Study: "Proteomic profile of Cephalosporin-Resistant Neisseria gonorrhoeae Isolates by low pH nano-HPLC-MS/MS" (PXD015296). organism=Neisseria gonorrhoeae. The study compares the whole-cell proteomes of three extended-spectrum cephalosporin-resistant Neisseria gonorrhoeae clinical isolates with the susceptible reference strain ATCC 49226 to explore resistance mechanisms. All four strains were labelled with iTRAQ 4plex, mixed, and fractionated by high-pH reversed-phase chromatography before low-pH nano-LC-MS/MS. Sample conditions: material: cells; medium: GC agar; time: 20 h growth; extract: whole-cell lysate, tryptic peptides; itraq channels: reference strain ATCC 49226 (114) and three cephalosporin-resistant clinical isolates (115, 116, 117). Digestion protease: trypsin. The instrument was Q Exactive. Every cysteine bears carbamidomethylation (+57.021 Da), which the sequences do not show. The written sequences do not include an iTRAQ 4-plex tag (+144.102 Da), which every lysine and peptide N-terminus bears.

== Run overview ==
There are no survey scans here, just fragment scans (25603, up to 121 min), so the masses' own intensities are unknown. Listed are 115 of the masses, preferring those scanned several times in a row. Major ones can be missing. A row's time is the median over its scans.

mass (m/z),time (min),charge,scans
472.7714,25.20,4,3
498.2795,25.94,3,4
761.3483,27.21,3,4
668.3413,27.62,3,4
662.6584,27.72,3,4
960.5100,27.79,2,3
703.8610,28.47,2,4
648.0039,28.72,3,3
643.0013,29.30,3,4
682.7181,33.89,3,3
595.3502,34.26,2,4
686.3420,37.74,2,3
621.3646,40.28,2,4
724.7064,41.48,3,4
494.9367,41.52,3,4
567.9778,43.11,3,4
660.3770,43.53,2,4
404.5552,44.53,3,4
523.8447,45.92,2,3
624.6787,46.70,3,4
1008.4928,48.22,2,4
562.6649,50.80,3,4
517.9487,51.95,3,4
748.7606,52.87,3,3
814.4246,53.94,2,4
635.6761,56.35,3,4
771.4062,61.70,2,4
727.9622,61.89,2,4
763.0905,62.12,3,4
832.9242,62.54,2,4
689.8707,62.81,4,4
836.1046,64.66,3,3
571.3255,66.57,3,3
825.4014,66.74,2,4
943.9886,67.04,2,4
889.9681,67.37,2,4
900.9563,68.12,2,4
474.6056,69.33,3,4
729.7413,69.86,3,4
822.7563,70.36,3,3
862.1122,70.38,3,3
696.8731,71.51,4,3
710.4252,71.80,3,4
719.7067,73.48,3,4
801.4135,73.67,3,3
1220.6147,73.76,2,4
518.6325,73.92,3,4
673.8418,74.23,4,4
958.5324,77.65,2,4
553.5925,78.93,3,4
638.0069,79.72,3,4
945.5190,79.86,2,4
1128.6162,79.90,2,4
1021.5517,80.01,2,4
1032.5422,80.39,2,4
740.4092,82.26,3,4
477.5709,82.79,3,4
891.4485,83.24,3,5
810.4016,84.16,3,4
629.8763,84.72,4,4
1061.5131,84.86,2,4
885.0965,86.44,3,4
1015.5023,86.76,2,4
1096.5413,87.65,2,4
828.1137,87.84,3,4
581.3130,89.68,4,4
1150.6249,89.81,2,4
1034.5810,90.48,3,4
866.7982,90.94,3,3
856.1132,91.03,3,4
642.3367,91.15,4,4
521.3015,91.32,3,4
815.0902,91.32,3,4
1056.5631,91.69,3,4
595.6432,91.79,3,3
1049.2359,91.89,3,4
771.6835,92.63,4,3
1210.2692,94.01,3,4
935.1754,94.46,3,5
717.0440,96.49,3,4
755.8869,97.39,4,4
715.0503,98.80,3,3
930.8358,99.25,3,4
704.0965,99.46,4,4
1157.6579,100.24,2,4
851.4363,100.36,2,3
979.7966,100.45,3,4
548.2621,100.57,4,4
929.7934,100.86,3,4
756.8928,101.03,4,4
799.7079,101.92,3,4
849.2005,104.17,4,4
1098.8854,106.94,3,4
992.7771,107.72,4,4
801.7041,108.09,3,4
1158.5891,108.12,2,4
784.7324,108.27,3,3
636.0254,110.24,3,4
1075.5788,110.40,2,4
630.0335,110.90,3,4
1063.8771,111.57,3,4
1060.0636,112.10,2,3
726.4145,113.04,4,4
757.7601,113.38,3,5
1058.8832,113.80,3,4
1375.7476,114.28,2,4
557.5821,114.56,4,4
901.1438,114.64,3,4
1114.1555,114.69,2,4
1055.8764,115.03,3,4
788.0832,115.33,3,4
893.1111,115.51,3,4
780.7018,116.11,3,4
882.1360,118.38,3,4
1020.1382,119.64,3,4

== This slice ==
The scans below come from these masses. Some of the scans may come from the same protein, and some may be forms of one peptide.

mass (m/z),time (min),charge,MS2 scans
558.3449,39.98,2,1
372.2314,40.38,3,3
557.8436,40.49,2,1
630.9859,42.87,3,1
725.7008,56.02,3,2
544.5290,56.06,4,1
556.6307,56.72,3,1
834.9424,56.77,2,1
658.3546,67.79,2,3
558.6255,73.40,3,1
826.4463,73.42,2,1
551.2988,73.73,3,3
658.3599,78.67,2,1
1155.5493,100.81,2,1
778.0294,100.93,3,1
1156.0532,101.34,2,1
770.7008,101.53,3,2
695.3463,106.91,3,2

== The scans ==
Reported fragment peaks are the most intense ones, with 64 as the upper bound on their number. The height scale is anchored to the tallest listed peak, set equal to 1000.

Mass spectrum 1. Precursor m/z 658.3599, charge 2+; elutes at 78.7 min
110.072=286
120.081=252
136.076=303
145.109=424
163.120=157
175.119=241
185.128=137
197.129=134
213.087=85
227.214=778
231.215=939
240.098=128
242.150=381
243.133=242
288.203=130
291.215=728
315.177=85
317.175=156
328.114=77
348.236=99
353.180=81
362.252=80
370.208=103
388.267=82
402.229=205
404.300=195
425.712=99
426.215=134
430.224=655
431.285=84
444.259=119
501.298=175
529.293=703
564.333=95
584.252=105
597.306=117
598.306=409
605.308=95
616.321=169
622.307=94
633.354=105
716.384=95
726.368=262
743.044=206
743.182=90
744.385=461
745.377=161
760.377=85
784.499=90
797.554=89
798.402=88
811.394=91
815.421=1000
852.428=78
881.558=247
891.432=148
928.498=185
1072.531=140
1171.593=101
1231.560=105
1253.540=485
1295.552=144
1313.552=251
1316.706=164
Matched peaks:
y1 +K: 291.215
y2 +L: 404.300
y3 +C: 564.333
y7: 1072.531
b4: 605.308
immonium F: 120.081
whole tag: 145.109
Sequence: VTMEFCLK
Assignment confidence: high, 90%
Lower-ranked matches: none found
Source protein: Phosphoribosyltransferase (E8M63_03605, A0A1D3HIA2)

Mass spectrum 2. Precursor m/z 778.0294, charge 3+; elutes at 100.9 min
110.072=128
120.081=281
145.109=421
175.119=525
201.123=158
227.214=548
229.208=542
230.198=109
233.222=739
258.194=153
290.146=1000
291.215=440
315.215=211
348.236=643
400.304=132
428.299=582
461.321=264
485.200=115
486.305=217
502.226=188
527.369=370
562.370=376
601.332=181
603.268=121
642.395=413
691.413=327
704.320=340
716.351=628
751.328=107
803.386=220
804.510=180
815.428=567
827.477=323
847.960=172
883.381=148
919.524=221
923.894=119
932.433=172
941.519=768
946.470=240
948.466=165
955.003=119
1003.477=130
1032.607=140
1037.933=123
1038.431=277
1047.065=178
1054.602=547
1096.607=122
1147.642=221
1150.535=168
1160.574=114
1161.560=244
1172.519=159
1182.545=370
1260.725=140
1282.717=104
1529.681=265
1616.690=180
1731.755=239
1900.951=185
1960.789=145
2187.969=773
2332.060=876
Matched peaks:
y1 +R: 175.119
y2 +D: 290.146
y4 +PD: 502.226
y5 +T: 603.268
y6 +T: 704.320
y7 +V: 803.386
y8 +E: 932.433
y9 +A: 1003.477
y10 +F: 1150.535
y15: 1731.755
y16^2 +D: 923.894
b1 +L: 258.194
b3 +LD: 486.305
b4 +D: 601.332
b5 +D: 716.351
b6 +V: 815.428
b7 +M: 946.470
b9 +VD[Cation:Na]: 1182.545
b12 +FAE: 1529.681
y4-NH3: 485.200
a1: 230.198
immonium F: 120.081
whole tag: 145.109
Sequence: LLDDDVMVDFAEVTTPDDR with a sodium ion in place of a proton (+21.982 Da) (unlocalised)
Assignment confidence: high, 90%
Lower-ranked matches: none found
Source protein: Class-II glutamine amidotransferase (yafJ, A0A1D3EPD2)

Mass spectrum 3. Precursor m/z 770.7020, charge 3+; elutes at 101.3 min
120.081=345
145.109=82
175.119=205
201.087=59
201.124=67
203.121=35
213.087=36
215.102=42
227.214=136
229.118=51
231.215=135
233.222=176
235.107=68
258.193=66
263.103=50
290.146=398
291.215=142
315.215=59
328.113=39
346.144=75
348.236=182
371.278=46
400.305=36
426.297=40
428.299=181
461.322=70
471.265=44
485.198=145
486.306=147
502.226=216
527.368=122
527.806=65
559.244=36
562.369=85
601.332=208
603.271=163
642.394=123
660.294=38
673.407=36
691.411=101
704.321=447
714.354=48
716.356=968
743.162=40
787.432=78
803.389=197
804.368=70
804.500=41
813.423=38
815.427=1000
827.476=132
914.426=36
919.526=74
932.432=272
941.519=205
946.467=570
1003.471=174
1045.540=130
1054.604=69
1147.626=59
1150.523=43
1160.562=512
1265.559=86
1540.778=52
Against scan 2, this peptide measures about 21.98 Da lighter. The peaks in common include scan 2's y1, y2, y4, y5, y6, y7, y8 and y9. Moved by the same mass: that scan's b9 to 1160.562.
Matched peaks:
y1 +R: 175.119
y2 +D: 290.146
y4 +PD: 502.226
y5 +T: 603.271
y6 +T: 704.321
y7 +V: 803.389
y8 +E: 932.432
y9 +A: 1003.471
y11 +DF: 1265.559
b1 +L: 258.193
b2 +L: 371.278
b3 +D: 486.306
b4 +D: 601.332
b5 +D: 716.356
b6 +V: 815.427
b7 +M: 946.467
b8 +V: 1045.540
b9 +D: 1160.562
y4-NH3: 485.198
y8-H2O: 914.426
a6: 787.432
int. AE: 201.087
int. VT: 201.124
int. PD: 213.087
int. DV: 215.102
int. LD: 229.118
int. DF-CO: 235.107
int. DF: 263.103
int. PDD: 328.113
int. DVM: 346.144
immonium F: 120.081
whole tag: 145.109
Sequence: LLDDDVMVDFAEVTTPDDR
Assignment confidence: very high, 99%
Lower-ranked matches: none found
Source protein: Class-II glutamine amidotransferase (yafJ, A0A1D3EPD2)

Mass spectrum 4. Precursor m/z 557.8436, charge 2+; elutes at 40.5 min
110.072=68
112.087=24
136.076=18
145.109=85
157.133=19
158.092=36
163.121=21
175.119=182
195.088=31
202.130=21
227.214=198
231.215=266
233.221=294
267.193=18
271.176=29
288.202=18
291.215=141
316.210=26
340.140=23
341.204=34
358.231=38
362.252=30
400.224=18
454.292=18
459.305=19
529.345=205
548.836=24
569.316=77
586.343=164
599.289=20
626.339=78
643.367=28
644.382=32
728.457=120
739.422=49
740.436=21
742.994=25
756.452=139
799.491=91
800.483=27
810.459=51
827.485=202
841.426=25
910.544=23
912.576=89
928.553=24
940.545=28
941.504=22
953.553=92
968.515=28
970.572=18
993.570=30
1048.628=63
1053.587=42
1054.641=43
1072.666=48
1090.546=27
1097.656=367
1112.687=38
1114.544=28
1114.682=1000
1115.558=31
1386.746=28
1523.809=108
Matched peaks:
y1 +R: 175.119
y2 +I: 288.202
y5 +GLA: 529.345
y6 +D: 644.382
b1 +G: 202.130
b2 +R: 358.231
b4 +LD: 586.343
b5 +G: 643.367
b6 +L: 756.452
b7 +A: 827.485
y1-NH3: 158.092
y2-NH3: 271.176
y7-NH3: 740.436
b2-NH3: 341.204
b3-NH3: 454.292
b4-NH3: 569.316
b5-NH3: 626.339
b6-NH3: 739.422
b7-NH3: 810.459
a6: 728.457
a7: 799.491
p-H2O^2: 548.836
p: 1114.682
immonium R-NH3: 112.087
whole tag: 145.109
Sequence: GRLDGLAIR
Assignment confidence: very high, 99%
Lower-ranked matches: none found
Source protein: Glyceraldehyde-3-phosphate dehydrogenase (gap_1, A0AAX2C0Y2)

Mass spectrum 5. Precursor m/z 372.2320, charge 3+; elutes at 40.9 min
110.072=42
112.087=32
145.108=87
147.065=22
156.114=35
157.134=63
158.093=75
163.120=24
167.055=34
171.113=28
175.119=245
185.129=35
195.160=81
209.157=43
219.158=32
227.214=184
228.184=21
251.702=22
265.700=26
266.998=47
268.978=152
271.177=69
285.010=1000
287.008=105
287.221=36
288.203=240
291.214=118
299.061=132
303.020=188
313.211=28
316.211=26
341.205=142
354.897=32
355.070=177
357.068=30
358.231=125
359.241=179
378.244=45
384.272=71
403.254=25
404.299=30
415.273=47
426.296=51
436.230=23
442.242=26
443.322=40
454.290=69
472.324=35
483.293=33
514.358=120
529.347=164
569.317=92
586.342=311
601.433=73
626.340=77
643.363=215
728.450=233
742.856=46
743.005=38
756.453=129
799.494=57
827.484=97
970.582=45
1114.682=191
The same neutral mass as scan 4, in a different charge state and at about the same time. Recurring here: that scan's b2, b4, b5, b6, b7, y1, y2 and y5.
Matched peaks:
y1 +R: 175.119
y2 +I: 288.203
y3 +A: 359.241
y4 +L: 472.324
y5 +G: 529.347
b2 +GR: 358.231
b4 +LD: 586.342
b5 +G: 643.363
b6 +L: 756.453
b7 +A: 827.484
y1-NH3: 158.093
y2-NH3: 271.177
b2-NH3: 341.205
b3-NH3: 454.290
b4-NH3: 569.317
b5-NH3: 626.340
a3: 443.322
a6: 728.450
a7: 799.494
p: 1114.682
int. RLDG: 442.242
immonium R-NH3: 112.087
whole tag: 145.108
Sequence: GRLDGLAIR
Assignment confidence: very high, 99%
Lower-ranked matches: none found
Source protein: Glyceraldehyde-3-phosphate dehydrogenase (gap_1, A0AAX2C0Y2)

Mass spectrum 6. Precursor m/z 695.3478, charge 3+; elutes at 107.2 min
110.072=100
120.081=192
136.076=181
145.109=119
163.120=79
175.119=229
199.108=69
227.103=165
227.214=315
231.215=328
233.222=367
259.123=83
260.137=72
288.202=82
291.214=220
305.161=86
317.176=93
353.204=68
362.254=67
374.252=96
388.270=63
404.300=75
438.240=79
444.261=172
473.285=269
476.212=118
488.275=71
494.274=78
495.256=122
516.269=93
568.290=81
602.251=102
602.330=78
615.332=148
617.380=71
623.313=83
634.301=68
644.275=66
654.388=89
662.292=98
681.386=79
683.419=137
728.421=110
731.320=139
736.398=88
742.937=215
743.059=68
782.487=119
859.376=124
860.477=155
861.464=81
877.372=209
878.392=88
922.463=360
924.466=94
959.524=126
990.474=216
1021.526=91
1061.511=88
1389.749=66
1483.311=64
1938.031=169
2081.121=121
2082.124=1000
Matched peaks:
y1 +R: 175.119
y4 +VM[Oxidation]F: 568.290
y5 +L: 681.386
y7 +NE: 924.466
b1 +D: 260.137
b3 +ES: 476.212
b4 +W: 662.292
b6 +SQ: 877.372
b7 +L: 990.474
b8 +A: 1061.511
y2-NH3: 305.161
y5-CH4SO: 617.380
b4-H2O: 644.275
b5-H2O: 731.320
b6-H2O: 859.376
a4: 634.301
immonium F: 120.081
whole tag: 145.109
Sequence: DESWSQLAVNELVM[Oxidation]FR
Assignment confidence: very high, 99%
Lower-ranked matches: none found
Source protein: Class-II glutamine amidotransferase (yafJ, A0A1D3EPD2)

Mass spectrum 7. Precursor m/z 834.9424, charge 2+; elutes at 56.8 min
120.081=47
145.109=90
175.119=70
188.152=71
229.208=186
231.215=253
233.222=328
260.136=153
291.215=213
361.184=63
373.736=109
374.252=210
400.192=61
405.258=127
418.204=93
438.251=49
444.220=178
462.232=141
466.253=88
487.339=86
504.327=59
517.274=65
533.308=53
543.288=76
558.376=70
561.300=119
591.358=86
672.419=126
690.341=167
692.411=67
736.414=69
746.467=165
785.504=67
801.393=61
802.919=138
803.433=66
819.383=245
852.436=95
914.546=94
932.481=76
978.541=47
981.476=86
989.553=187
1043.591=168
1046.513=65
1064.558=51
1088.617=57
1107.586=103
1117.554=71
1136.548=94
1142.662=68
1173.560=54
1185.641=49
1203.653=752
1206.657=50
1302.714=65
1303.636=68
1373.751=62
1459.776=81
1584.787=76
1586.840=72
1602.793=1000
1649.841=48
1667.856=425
Matched peaks:
y1 +K: 291.215
y2 +M[Oxidation]: 438.251
y5 +NAL: 736.414
y7 +EI: 978.541
y8 +E: 1107.586
y9 +V: 1206.657
b1 +D: 260.136
b2 +T: 361.184
b3 +T: 462.232
b4 +V: 561.300
b5 +E: 690.341
b6 +E: 819.383
b8 +IN: 1046.513
b9 +A: 1117.554
y2-CH4SO: 374.252
y3-CH4SO: 487.339
y4-CH4SO: 558.376
y5-CH4SO: 672.419
y6-CH4SO: 785.504
y7-CH4SO: 914.546
y8-CH4SO: 1043.591
b3-H2O: 444.220
b4-H2O: 543.288
a4: 533.308
whole tag: 145.109
Sequence: DTTVEEINALM[Oxidation]K with an M+1 precursor
Assignment confidence: very high, 99%
Lower-ranked matches: none found
Source protein: Glyceraldehyde-3-phosphate dehydrogenase (gap_1, A0AAX2C0Y2)

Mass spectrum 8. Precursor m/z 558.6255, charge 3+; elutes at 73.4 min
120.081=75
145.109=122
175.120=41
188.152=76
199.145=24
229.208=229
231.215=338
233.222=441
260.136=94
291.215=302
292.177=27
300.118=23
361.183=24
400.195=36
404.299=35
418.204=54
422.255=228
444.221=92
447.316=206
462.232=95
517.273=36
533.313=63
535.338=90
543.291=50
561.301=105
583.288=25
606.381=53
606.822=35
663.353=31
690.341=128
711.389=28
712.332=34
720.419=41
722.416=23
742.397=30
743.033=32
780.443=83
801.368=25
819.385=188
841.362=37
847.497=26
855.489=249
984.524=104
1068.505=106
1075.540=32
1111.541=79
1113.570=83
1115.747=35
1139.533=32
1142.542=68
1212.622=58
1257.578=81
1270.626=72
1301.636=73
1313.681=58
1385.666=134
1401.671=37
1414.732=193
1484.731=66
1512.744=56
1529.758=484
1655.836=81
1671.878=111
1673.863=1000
Matched peaks:
y1 +K: 291.215
y2 +M: 422.255
y3 +L: 535.338
y4 +A: 606.381
y5 +N: 720.419
y7 +E[Cation:Na]I: 984.524
y8 +E: 1113.570
y9^2 +V: 606.822
y10 +T: 1313.681
y11 +T: 1414.732
b1 +D: 260.136
b2 +T: 361.183
b3 +T: 462.232
b4 +V: 561.301
b5 +E: 690.341
b6 +E[Cation:Na]: 841.362
b8 +IN: 1068.505
b9 +A: 1139.533
b3-H2O: 444.221
b4-H2O: 543.291
a9: 1111.541
p: 1673.863
whole tag: 145.109
Sequence: DTTVEEINALMK and a sodium ion in place of a proton (+21.982 Da), position not fixed by the fragments
Assignment confidence: high, 90%
Lower-ranked matches: none found
Source protein: Glyceraldehyde-3-phosphate dehydrogenase (gap_1, A0AAX2C0Y2)

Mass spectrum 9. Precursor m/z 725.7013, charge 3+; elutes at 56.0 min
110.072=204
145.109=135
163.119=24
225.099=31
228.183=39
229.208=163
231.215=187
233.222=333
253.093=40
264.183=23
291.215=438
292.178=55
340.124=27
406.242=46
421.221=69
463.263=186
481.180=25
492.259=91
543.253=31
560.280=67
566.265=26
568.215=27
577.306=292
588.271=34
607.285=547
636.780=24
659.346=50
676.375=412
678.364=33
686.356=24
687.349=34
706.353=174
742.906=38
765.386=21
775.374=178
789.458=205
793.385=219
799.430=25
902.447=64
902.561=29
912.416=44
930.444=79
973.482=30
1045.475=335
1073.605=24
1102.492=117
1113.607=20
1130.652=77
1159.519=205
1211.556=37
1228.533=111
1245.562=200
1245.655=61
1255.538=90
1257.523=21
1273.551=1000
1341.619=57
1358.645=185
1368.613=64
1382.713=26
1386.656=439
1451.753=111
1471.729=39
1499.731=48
Matched peaks:
y1 +K: 291.215
y2 +D: 406.242
y3 +G: 463.263
y4 +N: 577.306
y5 +V: 676.375
y6 +I: 789.458
y9 +GNL: 1073.605
y11 +DG: 1245.655
y12 +H: 1382.713
b1 +F: 292.178
b2 +E: 421.221
b3 +A: 492.259
b4 +D: 607.285
b5 +V: 706.353
b6 +S: 793.385
b7 +H: 930.444
b8 +D: 1045.475
b9 +G: 1102.492
b10 +G: 1159.519
b11 +N: 1273.551
b13 +LI: 1499.731
y4-NH3: 560.280
y5-NH3: 659.346
y10-NH3: 1113.607
b6-H2O: 775.374
b11-H2O: 1255.538
a1: 264.183
a6: 765.386
a7: 902.447
a11: 1245.562
a13: 1471.729
int. SH: 225.099
int. HD: 253.093
int. SHD: 340.124
immonium H: 110.072
whole tag: 145.109
Sequence: FEADVSHDGGNLIVNGDK
Assignment confidence: very high, 99%
Lower-ranked matches: none found
Source protein: Glyceraldehyde-3-phosphate dehydrogenase (gap_1, A0AAX2C0Y2)

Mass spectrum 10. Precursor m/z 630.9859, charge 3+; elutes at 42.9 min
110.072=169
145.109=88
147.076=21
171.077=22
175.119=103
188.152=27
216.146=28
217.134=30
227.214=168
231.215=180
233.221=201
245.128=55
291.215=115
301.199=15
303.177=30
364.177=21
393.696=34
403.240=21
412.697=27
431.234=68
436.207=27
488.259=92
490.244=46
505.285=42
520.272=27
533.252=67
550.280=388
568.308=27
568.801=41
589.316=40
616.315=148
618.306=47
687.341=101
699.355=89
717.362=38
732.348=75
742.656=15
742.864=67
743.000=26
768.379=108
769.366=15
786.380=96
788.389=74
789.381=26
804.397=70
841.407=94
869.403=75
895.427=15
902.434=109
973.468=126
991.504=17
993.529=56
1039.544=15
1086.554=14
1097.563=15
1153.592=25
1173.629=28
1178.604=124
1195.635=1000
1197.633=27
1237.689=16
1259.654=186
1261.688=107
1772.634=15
Matched peaks:
y1 +R: 175.119
y4 +PFM: 550.280
y5 +H: 687.341
y6 +T: 788.389
y7 +N: 902.434
y8 +A: 973.468
y9 +L: 1086.554
b1 +A: 216.146
b2 +S: 303.177
b3 +Q: 431.234
b4 +G: 488.259
b5 +Q: 616.315
b6 +T: 717.362
b7 +S: 804.397
y3-NH3: 436.207
y4-NH3: 533.252
b6-H2O: 699.355
b7-H2O: 786.380
a1: 188.152
a3: 403.240
immonium H: 110.072
whole tag: 145.109
Sequence: ASQGQTSLANTHPFMR with an M+1 precursor
Assignment confidence: very high, 99%
Lower-ranked matches: none found
Source protein: Class-II glutamine amidotransferase (yafJ, A0A1D3EPD2)

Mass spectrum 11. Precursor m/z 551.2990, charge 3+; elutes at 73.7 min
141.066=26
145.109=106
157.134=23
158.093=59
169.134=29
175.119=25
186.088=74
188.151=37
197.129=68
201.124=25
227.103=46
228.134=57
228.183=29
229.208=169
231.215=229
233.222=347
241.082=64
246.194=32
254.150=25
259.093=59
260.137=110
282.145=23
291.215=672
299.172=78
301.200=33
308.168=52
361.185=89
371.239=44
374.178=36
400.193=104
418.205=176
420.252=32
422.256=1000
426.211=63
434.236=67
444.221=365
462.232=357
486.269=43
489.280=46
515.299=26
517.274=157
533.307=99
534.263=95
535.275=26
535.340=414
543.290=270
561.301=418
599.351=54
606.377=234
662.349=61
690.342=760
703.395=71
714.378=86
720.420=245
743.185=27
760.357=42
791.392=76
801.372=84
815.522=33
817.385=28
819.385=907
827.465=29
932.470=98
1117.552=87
Relative to scan 8, the neutral mass is about 21.98 Da lighter. Shared peaks include that scan's b3, b4, b5, y1, y2, y3, y4 and y5. Shifted by that mass: scan 8's b6 to 819.385, b9 to 1117.552.
Matched peaks:
y1 +K: 291.215
y2 +M: 422.256
y3 +L: 535.340
y4 +A: 606.377
y5 +N: 720.420
b1 +D: 260.137
b2 +T: 361.185
b3 +T: 462.232
b4 +V: 561.301
b5 +E: 690.342
b6 +E: 819.385
b7 +I: 932.470
b9 +NA: 1117.552
y5-NH3: 703.395
b3-H2O: 444.221
b4-H2O: 543.290
b6-H2O: 801.372
a3: 434.236
a4: 533.307
a5: 662.349
a6: 791.392
int. NA-CO: 158.093
int. NA: 186.088
int. TV: 201.124
int. IN: 228.134
int. EE-H2O: 241.082
int. EE: 259.093
int. INA: 299.172
whole tag: 145.109
Sequence: DTTVEEINALMK
Assignment confidence: very high, 99%
Lower-ranked matches: none found
Source protein: Glyceraldehyde-3-phosphate dehydrogenase (gap_1, A0AAX2C0Y2)

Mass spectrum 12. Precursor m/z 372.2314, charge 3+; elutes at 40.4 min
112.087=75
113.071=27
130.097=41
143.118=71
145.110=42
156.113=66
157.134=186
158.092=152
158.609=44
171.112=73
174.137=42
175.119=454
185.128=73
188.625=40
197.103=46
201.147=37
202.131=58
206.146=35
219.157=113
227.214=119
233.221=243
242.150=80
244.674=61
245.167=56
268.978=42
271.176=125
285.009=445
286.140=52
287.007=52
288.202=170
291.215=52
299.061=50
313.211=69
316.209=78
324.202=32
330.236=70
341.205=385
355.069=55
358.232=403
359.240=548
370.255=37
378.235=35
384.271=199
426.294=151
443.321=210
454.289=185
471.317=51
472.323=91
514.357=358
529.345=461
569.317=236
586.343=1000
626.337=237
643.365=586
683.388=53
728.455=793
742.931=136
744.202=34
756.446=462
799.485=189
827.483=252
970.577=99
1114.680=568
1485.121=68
The same neutral mass as scan 4, in a different charge state and at about the same time. Recurring here: that scan's b2, b4, b5, b6, b7, y1, y2 and y5.
Matched peaks:
y1 +R: 175.119
y2 +I: 288.202
y3 +A: 359.240
y4 +L: 472.323
y5 +G: 529.345
b1 +G: 202.131
b2 +R: 358.232
b3 +L: 471.317
b4 +D: 586.343
b5 +G: 643.365
b6 +L: 756.446
b7 +A: 827.483
y1-NH3: 158.092
y2-NH3: 271.176
b2-NH3: 341.205
b3-NH3: 454.289
b4-NH3: 569.317
b5-NH3: 626.337
a1: 174.137
a2: 330.236
a3: 443.321
a6: 728.455
a7: 799.485
p: 1114.680
int. GL-CO: 143.118
int. LA-CO: 157.134
int. GL: 171.112
int. LA: 185.128
int. GLA: 242.150
int. LDG: 286.140
immonium R-NH3: 112.087
whole tag: 145.110
Sequence: GRLDGLAIR
Assignment confidence: very high, 99%
Lower-ranked matches: none found
Source protein: Glyceraldehyde-3-phosphate dehydrogenase (gap_1, A0AAX2C0Y2)

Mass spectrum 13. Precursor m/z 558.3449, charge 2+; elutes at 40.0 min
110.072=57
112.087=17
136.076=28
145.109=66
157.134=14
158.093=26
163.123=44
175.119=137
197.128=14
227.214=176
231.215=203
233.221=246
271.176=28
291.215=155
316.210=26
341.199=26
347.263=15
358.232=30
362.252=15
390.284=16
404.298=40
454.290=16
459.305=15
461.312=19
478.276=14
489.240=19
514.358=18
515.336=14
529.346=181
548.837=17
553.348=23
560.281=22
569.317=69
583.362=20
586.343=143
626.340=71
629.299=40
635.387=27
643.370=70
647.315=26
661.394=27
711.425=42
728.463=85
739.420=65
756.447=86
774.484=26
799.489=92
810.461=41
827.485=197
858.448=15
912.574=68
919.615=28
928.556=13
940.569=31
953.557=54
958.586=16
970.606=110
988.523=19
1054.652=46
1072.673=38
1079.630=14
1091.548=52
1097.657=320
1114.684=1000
Matched peaks:
y1 +R: 175.119
y5: 529.346
b2 +GR: 358.232
b4 +LD: 586.343
b5 +G: 643.370
b6 +L: 756.447
b7 +A: 827.485
b8 +I: 940.569
y1-NH3: 158.093
y2-NH3: 271.176
b3-NH3: 454.290
b4-NH3: 569.317
b5-NH3: 626.340
b6-NH3: 739.420
b7-NH3: 810.461
a7: 799.489
a8: 912.574
p-H2O^2: 548.837
p: 1114.684
immonium R-NH3: 112.087
whole tag: 145.109
Sequence: GRLDGLAIR with an M+1 precursor
Assignment confidence: very high, 99%
Lower-ranked matches: none found
Source protein: Glyceraldehyde-3-phosphate dehydrogenase (gap_1, A0AAX2C0Y2)

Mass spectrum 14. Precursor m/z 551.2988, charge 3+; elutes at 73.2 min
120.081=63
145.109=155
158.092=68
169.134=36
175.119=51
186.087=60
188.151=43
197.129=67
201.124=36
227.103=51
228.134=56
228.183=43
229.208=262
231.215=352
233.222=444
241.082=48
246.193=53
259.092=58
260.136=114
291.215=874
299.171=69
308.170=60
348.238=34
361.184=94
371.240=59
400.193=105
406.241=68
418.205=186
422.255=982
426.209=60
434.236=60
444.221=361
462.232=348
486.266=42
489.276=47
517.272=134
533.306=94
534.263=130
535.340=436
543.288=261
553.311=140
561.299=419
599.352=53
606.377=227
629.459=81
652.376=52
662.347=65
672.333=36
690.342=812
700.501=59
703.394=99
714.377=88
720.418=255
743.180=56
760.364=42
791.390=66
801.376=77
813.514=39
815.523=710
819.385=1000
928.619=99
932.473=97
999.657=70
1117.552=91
Same precursor as scan 11. Shared peaks include scan 11's b6, b7, b9, y1, y2, y3, y4 and y5.
Matched peaks:
y1 +K: 291.215
y2 +M: 422.255
y3 +L: 535.340
y4 +A: 606.377
y5 +N: 720.418
b1 +D: 260.136
b2 +T: 361.184
b3 +T: 462.232
b4 +V: 561.299
b5 +E: 690.342
b6 +E: 819.385
b7 +I: 932.473
b9 +NA: 1117.552
y5-NH3: 703.394
b3-H2O: 444.221
b4-H2O: 543.288
b5-H2O: 672.333
b6-H2O: 801.376
a3: 434.236
a4: 533.306
a5: 662.347
a6: 791.390
int. NA-CO: 158.092
int. NA: 186.087
int. TV: 201.124
int. IN: 228.134
int. EE-H2O: 241.082
int. EE: 259.092
int. INA: 299.171
whole tag: 145.109
Sequence: DTTVEEINALMK
Assignment confidence: very high, 99%
Lower-ranked matches: none found
Source protein: Glyceraldehyde-3-phosphate dehydrogenase (gap_1, A0AAX2C0Y2)

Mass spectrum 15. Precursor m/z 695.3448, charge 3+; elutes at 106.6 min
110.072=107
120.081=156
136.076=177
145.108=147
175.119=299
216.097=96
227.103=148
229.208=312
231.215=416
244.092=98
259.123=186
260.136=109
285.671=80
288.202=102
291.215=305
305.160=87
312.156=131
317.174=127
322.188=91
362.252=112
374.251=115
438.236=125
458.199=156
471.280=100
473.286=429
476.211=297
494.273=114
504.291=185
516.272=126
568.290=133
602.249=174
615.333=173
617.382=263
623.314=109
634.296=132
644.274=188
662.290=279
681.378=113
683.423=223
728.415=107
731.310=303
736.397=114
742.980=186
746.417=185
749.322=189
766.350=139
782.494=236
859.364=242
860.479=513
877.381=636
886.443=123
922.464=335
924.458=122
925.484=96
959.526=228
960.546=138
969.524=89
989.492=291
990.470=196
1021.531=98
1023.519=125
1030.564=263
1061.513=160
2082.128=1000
The same precursor as scan 6. The peaks in common include scan 6's b4, b6, b7, b8, y1, y4, y5 and y7.
Matched peaks:
y1 +R: 175.119
y2 +F: 322.188
y4 +VM[Oxidation]: 568.290
y5 +L: 681.378
y7 +NE: 924.458
y8 +V: 1023.519
b1 +D: 260.136
b3 +ES: 476.211
b4 +W: 662.290
b5 +S: 749.322
b6 +Q: 877.381
b7 +L: 990.470
b8 +A: 1061.513
y2-NH3: 305.160
y4-CH4SO: 504.291
y5-CH4SO: 617.382
y6-CH4SO: 746.417
y8-CH4SO: 959.526
y9-CH4SO: 1030.564
b3-H2O: 458.199
b4-H2O: 644.274
b5-H2O: 731.310
b6-H2O: 859.364
a4: 634.296
immonium F: 120.081
whole tag: 145.108
Sequence: DESWSQLAVNELVM[Oxidation]FR
Assignment confidence: very high, 99%
Lower-ranked matches: none found
Source protein: Class-II glutamine amidotransferase (yafJ, A0A1D3EPD2)

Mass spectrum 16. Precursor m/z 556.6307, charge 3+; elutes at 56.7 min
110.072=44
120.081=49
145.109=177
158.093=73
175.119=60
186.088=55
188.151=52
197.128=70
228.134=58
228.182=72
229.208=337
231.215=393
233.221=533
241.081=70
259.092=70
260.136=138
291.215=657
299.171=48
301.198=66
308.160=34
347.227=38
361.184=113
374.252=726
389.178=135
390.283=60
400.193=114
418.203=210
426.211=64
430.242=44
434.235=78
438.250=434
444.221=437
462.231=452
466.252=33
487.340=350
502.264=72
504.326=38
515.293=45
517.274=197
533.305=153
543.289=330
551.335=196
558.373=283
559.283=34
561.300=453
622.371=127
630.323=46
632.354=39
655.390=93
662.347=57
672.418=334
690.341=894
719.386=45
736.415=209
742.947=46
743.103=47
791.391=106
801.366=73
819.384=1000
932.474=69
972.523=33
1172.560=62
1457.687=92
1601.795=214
Against scan 11, this peptide measures about 16.00 Da heavier. Shared peaks include scan 11's b1, b2, b3, b4, b5, b6, b7 and y1. Moved by the same mass: scan 11's y2 to 438.250, y3 to 551.335, y4 to 622.371, y5 to 736.415.
Matched peaks:
y1 +K: 291.215
y2 +M[Oxidation]: 438.250
y3 +L: 551.335
y4 +A: 622.371
y5 +N: 736.415
b1 +D: 260.136
b2 +T: 361.184
b3 +T: 462.231
b4 +V: 561.300
b5 +E: 690.341
b6 +E: 819.384
b7 +I: 932.474
y2-CH4SO: 374.252
y4-CH4SO: 558.373
y5-CH4SO: 672.418
y5-NH3: 719.386
b3-H2O: 444.221
b4-H2O: 543.289
a3: 434.235
a4: 533.305
a5: 662.347
a6: 791.391
int. NA-CO: 158.093
int. NA: 186.088
int. IN: 228.134
int. EE-H2O: 241.081
int. EE: 259.092
int. INA: 299.171
whole tag: 145.109
Sequence: DTTVEEINALM[Oxidation]K
Assignment confidence: very high, 99%
Lower-ranked matches: none found
Source protein: Glyceraldehyde-3-phosphate dehydrogenase (gap_1, A0AAX2C0Y2)

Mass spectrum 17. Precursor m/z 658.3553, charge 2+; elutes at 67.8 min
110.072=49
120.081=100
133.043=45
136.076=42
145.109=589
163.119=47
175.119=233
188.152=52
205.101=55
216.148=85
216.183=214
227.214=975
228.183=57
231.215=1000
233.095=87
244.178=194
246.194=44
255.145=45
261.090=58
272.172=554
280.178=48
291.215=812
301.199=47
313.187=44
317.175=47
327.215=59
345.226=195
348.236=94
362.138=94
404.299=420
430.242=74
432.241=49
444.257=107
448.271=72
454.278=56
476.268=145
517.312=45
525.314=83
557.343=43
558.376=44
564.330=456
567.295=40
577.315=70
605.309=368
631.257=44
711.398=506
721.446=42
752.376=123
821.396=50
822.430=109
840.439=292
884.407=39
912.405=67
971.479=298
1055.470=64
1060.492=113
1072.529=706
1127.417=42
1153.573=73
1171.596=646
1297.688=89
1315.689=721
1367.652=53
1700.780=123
Same precursor as scan 1, but 11 min earlier. The peaks in common include that scan's b4, y1, y2, y3 and y7.
Matched peaks:
y1 +K: 291.215
y2 +L: 404.299
y3 +C: 564.330
y4 +F: 711.398
y5 +E: 840.439
y6 +M: 971.479
y7 +T: 1072.529
b1 +V: 244.178
b2 +T: 345.226
b3 +M: 476.268
b4 +E: 605.309
b5 +F: 752.376
b6 +C: 912.405
y5-H2O: 822.430
b2-H2O: 327.215
a1: 216.183
a3: 448.271
a4: 577.315
int. TM-CO: 205.101
int. TM: 233.095
int. ME: 261.090
int. TME: 362.138
immonium F: 120.081
immonium C(cam): 133.043
whole tag: 145.109
Sequence: VTMEFCLK
Assignment confidence: very high, 99%
Lower-ranked matches: none found
Source protein: Phosphoribosyltransferase (E8M63_03605, A0A1D3HIA2)

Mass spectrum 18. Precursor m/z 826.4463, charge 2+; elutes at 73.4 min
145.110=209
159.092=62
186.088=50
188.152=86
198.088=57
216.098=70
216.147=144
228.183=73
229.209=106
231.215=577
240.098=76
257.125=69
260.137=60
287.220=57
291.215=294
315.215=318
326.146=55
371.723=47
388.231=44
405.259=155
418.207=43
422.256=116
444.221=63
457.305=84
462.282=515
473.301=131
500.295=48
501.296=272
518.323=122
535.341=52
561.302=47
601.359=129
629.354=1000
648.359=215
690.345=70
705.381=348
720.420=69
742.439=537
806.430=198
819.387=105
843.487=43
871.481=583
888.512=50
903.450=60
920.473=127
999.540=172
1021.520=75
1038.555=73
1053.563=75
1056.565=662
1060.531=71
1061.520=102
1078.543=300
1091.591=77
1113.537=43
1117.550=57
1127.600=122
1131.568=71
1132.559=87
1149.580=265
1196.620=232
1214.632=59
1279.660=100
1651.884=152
The same neutral mass as scan 11, at another charge and at about the same time. The peaks in common include scan 11's b4, b5, b6, b9, y1, y2, y3 and y5.
Matched peaks:
y1 +K: 291.215
y2 +M: 422.256
y3 +L: 535.341
y5 +NA: 720.420
y8 +EEI: 1091.591
b1 +D: 260.137
b4 +TTV: 561.302
b5 +E: 690.345
b6 +E: 819.387
b9 +INA: 1117.550
b3-H2O: 444.221
p: 1651.884
whole tag: 145.110
Sequence: DTTVEEINALMK
Assignment confidence: high, 90%
Lower-ranked matches: none found
Source protein: Glyceraldehyde-3-phosphate dehydrogenase (gap_1, A0AAX2C0Y2)

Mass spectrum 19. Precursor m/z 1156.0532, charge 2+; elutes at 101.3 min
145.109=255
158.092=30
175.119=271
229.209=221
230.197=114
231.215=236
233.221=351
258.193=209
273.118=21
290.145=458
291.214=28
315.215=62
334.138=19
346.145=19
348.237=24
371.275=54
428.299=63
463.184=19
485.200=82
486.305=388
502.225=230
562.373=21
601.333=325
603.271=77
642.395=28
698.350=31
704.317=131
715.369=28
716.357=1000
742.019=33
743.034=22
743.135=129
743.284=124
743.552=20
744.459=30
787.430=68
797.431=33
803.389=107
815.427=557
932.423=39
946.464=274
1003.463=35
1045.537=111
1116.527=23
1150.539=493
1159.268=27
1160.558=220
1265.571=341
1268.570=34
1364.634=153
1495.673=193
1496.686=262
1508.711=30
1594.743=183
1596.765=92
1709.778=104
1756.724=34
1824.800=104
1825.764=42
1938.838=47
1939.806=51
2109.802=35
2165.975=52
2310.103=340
Matched peaks:
y1 +R: 175.119
y2 +D: 290.145
y4 +PD: 502.225
y5 +T: 603.271
y6 +T: 704.317
y7 +V: 803.389
y8 +E: 932.423
y9 +A: 1003.463
y10 +F: 1150.539
y11 +D: 1265.571
y12 +V: 1364.634
y13 +M: 1495.673
y14 +V: 1594.743
y15 +D: 1709.778
y16 +D: 1824.800
y17 +D: 1939.806
b1 +L: 258.193
b2 +L: 371.275
b3 +D: 486.305
b4 +D: 601.333
b5 +D: 716.357
b6 +V: 815.427
b7 +M: 946.464
b8 +V: 1045.537
b9 +D: 1160.558
y1-NH3: 158.092
y2-NH3: 273.118
y4-NH3: 485.200
b5-H2O: 698.350
a1: 230.197
a6: 787.430
p: 2310.103
int. DFA: 334.138
int. DVM: 346.145
int. DFAE: 463.184
whole tag: 145.109
y13 M+1: 1496.686
Sequence: LLDDDVMVDFAEVTTPDDR with an M+1 precursor
Assignment confidence: very high, 99%
Lower-ranked matches: none found
Source protein: Class-II glutamine amidotransferase (yafJ, A0A1D3EPD2)

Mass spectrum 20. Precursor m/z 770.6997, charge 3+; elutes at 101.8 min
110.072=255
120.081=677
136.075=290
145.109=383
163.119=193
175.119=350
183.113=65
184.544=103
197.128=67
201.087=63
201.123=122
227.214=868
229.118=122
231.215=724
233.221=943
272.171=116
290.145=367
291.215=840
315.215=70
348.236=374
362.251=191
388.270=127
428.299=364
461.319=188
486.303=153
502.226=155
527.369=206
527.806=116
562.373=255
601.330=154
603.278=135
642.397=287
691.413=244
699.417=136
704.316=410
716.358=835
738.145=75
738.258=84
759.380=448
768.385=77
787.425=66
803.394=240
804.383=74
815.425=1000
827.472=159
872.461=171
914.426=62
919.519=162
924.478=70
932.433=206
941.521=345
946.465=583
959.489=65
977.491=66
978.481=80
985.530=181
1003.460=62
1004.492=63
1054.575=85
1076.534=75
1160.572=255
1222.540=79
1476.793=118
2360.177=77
Same precursor as scan 3. The peaks in common include that scan's y1, y2, y4, y5, y6, y7, y8 and y9.
Matched peaks:
y1 +R: 175.119
y2 +D: 290.145
y4 +PD: 502.226
y5 +T: 603.278
y6 +T: 704.316
y7 +V: 803.394
y8 +E: 932.433
y9 +A: 1003.460
b3 +LLD: 486.303
b4 +D: 601.330
b5 +D: 716.358
b6 +V: 815.425
b7 +M: 946.465
b9 +VD: 1160.572
y8-H2O: 914.426
a6: 787.425
immonium F: 120.081
whole tag: 145.109
Sequence: LLDDDVMVDFAEVTTPDDR
Assignment confidence: very high, 99%
Lower-ranked matches: none found
Source protein: Class-II glutamine amidotransferase (yafJ, A0A1D3EPD2)

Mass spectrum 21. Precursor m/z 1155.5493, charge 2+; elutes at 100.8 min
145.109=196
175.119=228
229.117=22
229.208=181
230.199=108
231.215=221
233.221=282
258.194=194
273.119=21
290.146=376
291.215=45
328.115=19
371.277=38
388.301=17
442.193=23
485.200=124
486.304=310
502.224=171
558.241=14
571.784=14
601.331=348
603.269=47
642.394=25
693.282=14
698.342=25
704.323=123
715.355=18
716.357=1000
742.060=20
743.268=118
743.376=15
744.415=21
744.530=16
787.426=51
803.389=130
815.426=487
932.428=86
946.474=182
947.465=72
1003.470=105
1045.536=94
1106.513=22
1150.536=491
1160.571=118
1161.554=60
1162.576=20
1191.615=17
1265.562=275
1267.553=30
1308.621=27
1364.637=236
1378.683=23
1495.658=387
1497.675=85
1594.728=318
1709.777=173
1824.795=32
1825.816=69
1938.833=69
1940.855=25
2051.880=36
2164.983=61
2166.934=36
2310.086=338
Same neutral mass as scan 3, in a different charge state and at about the same time. Recurring here: that scan's y2, y4, y5, y6, y7, y8, y9 and y11.
Matched peaks:
y1 +R: 175.119
y2 +D: 290.146
y4 +PD: 502.224
y5 +T: 603.269
y6 +T: 704.323
y7 +V: 803.389
y8 +E: 932.428
y9 +A: 1003.470
y10 +F: 1150.536
y11 +D: 1265.562
y12 +V: 1364.637
y13 +M: 1495.658
y14 +V: 1594.728
y15 +D: 1709.777
y16 +D: 1824.795
b1 +L: 258.194
b2 +L: 371.277
b3 +D: 486.304
b4 +D: 601.331
b5 +D: 716.357
b6 +V: 815.426
b7 +M: 946.474
b8 +V: 1045.536
b9 +D: 1160.571
b11 +FA: 1378.683
y2-NH3: 273.119
y4-NH3: 485.200
b5-H2O: 698.342
a1: 230.199
a6: 787.426
p: 2310.086
int. LD: 229.117
int. PDD: 328.115
whole tag: 145.109
Sequence: LLDDDVMVDFAEVTTPDDR
Assignment confidence: very high, 99%
Lower-ranked matches: none found
Source protein: Class-II glutamine amidotransferase (yafJ, A0A1D3EPD2)

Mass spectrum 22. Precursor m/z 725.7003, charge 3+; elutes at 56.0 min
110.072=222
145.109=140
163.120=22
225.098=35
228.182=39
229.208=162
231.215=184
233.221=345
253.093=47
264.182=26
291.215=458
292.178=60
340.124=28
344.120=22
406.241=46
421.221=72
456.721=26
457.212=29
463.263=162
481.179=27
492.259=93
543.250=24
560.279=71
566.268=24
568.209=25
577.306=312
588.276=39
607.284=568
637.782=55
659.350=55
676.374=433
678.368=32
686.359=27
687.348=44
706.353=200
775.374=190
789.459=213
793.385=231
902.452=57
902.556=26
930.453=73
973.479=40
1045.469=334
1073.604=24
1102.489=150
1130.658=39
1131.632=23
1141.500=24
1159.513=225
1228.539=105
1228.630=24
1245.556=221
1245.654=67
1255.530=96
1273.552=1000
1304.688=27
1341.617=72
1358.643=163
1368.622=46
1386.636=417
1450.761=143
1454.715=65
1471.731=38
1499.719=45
Same precursor as scan 9 and at about the same time. The peaks in common include that scan's y1, y2, y3, y4, y5, y6, y9 and y11.
Matched peaks:
y1 +K: 291.215
y2 +D: 406.241
y3 +G: 463.263
y4 +N: 577.306
y5 +V: 676.374
y6 +I: 789.459
y9 +GNL: 1073.604
y11 +DG: 1245.654
b1 +F: 292.178
b2 +E: 421.221
b3 +A: 492.259
b4 +D: 607.284
b5 +V: 706.353
b6 +S: 793.385
b8 +HD: 1045.469
b9 +G: 1102.489
b10 +G: 1159.513
b11 +N: 1273.552
b12 +L: 1386.636
b13 +I: 1499.719
y4-NH3: 560.279
y5-NH3: 659.350
y11-NH3: 1228.630
b6-H2O: 775.374
b7-H2O^2: 456.721
b10-H2O: 1141.500
b12-H2O: 1368.622
a1: 264.182
a11: 1245.556
a12: 1358.643
a13: 1471.731
int. SH: 225.098
int. HD: 253.093
int. SHD: 340.124
int. DGGN: 344.120
immonium H: 110.072
whole tag: 145.109
Sequence: FEADVSHDGGNLIVNGDK
Assignment confidence: very high, 99%
Lower-ranked matches: none found
Source protein: Glyceraldehyde-3-phosphate dehydrogenase (gap_1, A0AAX2C0Y2)

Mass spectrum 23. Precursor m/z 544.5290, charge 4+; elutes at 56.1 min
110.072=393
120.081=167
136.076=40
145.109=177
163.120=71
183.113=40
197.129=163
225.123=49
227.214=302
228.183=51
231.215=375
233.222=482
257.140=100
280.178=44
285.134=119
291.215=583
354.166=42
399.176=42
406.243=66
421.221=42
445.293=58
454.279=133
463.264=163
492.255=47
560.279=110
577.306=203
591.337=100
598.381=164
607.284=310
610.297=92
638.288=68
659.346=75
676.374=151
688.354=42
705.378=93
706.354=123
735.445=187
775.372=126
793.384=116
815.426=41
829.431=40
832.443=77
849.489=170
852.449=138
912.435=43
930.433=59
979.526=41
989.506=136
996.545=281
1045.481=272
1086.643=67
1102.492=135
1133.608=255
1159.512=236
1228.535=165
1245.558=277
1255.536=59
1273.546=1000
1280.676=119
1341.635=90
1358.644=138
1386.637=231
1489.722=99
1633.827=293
Same neutral mass as scan 9, in a different charge state and at about the same time. Recurring here: that scan's b9, b10, b11, y1, y2, y3, y4 and y5.
Matched peaks:
y1 +K: 291.215
y2 +D: 406.243
y3 +G: 463.264
y4 +N: 577.306
y5 +V: 676.374
b2 +FE: 421.221
b3 +A: 492.255
b4 +D: 607.284
b5 +V: 706.354
b6 +S: 793.384
b7 +H: 930.433
b8 +D: 1045.481
b9 +G: 1102.492
b10 +G: 1159.512
b11 +N: 1273.546
b12 +L: 1386.637
y4-NH3: 560.279
y5-NH3: 659.346
b6-H2O: 775.372
b7-H2O: 912.435
b11-H2O: 1255.536
a11: 1245.558
a12: 1358.644
immonium H: 110.072
immonium F: 120.081
whole tag: 145.109
Sequence: FEADVSHDGGNLIVNGDK
Assignment confidence: very high, 99%
Lower-ranked matches: none found
Source protein: Glyceraldehyde-3-phosphate dehydrogenase (gap_1, A0AAX2C0Y2)

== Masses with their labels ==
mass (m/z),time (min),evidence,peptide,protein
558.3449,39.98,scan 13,GRLDGLAIR with an M+1 precursor,Glyceraldehyde-3-phosphate dehydrogenase (A0AAX2C0Y2)
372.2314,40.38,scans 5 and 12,GRLDGLAIR,Glyceraldehyde-3-phosphate dehydrogenase (A0AAX2C0Y2)
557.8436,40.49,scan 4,GRLDGLAIR,Glyceraldehyde-3-phosphate dehydrogenase (A0AAX2C0Y2)
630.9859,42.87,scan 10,ASQGQTSLANTHPFMR with an M+1 precursor,yafJ
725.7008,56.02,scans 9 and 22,FEADVSHDGGNLIVNGDK,Glyceraldehyde-3-phosphate dehydrogenase (A0AAX2C0Y2)
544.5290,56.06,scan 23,FEADVSHDGGNLIVNGDK,Glyceraldehyde-3-phosphate dehydrogenase (A0AAX2C0Y2)
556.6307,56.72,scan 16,DTTVEEINALM[Oxidation]K,Glyceraldehyde-3-phosphate dehydrogenase (A0AAX2C0Y2)
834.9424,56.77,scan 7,DTTVEEINALM[Oxidation]K with an M+1 precursor,Glyceraldehyde-3-phosphate dehydrogenase (A0AAX2C0Y2)
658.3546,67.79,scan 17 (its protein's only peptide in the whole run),VTMEFCLK,Phosphoribosyltransferase (A0A1D3HIA2) (rests on one peptide)
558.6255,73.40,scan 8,DTTVEEINALMK with a sodium ion in place of a proton (+21.982 Da) (unlocalised),Glyceraldehyde-3-phosphate dehydrogenase (A0AAX2C0Y2)
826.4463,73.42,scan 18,DTTVEEINALMK,Glyceraldehyde-3-phosphate dehydrogenase (A0AAX2C0Y2)
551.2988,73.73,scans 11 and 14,DTTVEEINALMK,Glyceraldehyde-3-phosphate dehydrogenase (A0AAX2C0Y2)
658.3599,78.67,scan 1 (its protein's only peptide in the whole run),VTMEFCLK,Phosphoribosyltransferase (A0A1D3HIA2) (rests on one peptide)
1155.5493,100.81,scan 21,LLDDDVMVDFAEVTTPDDR,yafJ
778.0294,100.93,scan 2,"LLDDDVMVDFAEVTTPDDR plus a sodium ion in place of a proton (+21.982 Da), site not determined",yafJ
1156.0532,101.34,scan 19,LLDDDVMVDFAEVTTPDDR with an M+1 precursor,yafJ
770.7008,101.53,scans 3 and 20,LLDDDVMVDFAEVTTPDDR,yafJ
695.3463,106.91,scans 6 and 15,DESWSQLAVNELVM[Oxidation]FR,yafJ

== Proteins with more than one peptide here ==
- Scans 2, 3, 6, 10, 15, 19, 20 and 21: 3 peptides of Class-II glutamine amidotransferase (yafJ, A0A1D3EPD2). These scans cover residues 81-96, 203-221 and 233-248 of its 280 residues.
- Scans 4, 5, 7, 8, 9, 11, 12, 13, 14, 16, 18, 22 and 23: 3 peptides of Glyceraldehyde-3-phosphate dehydrogenase (gap_1, A0AAX2C0Y2). These scans cover residues 57-74, 228-236 and 254-265 of its 343 residues.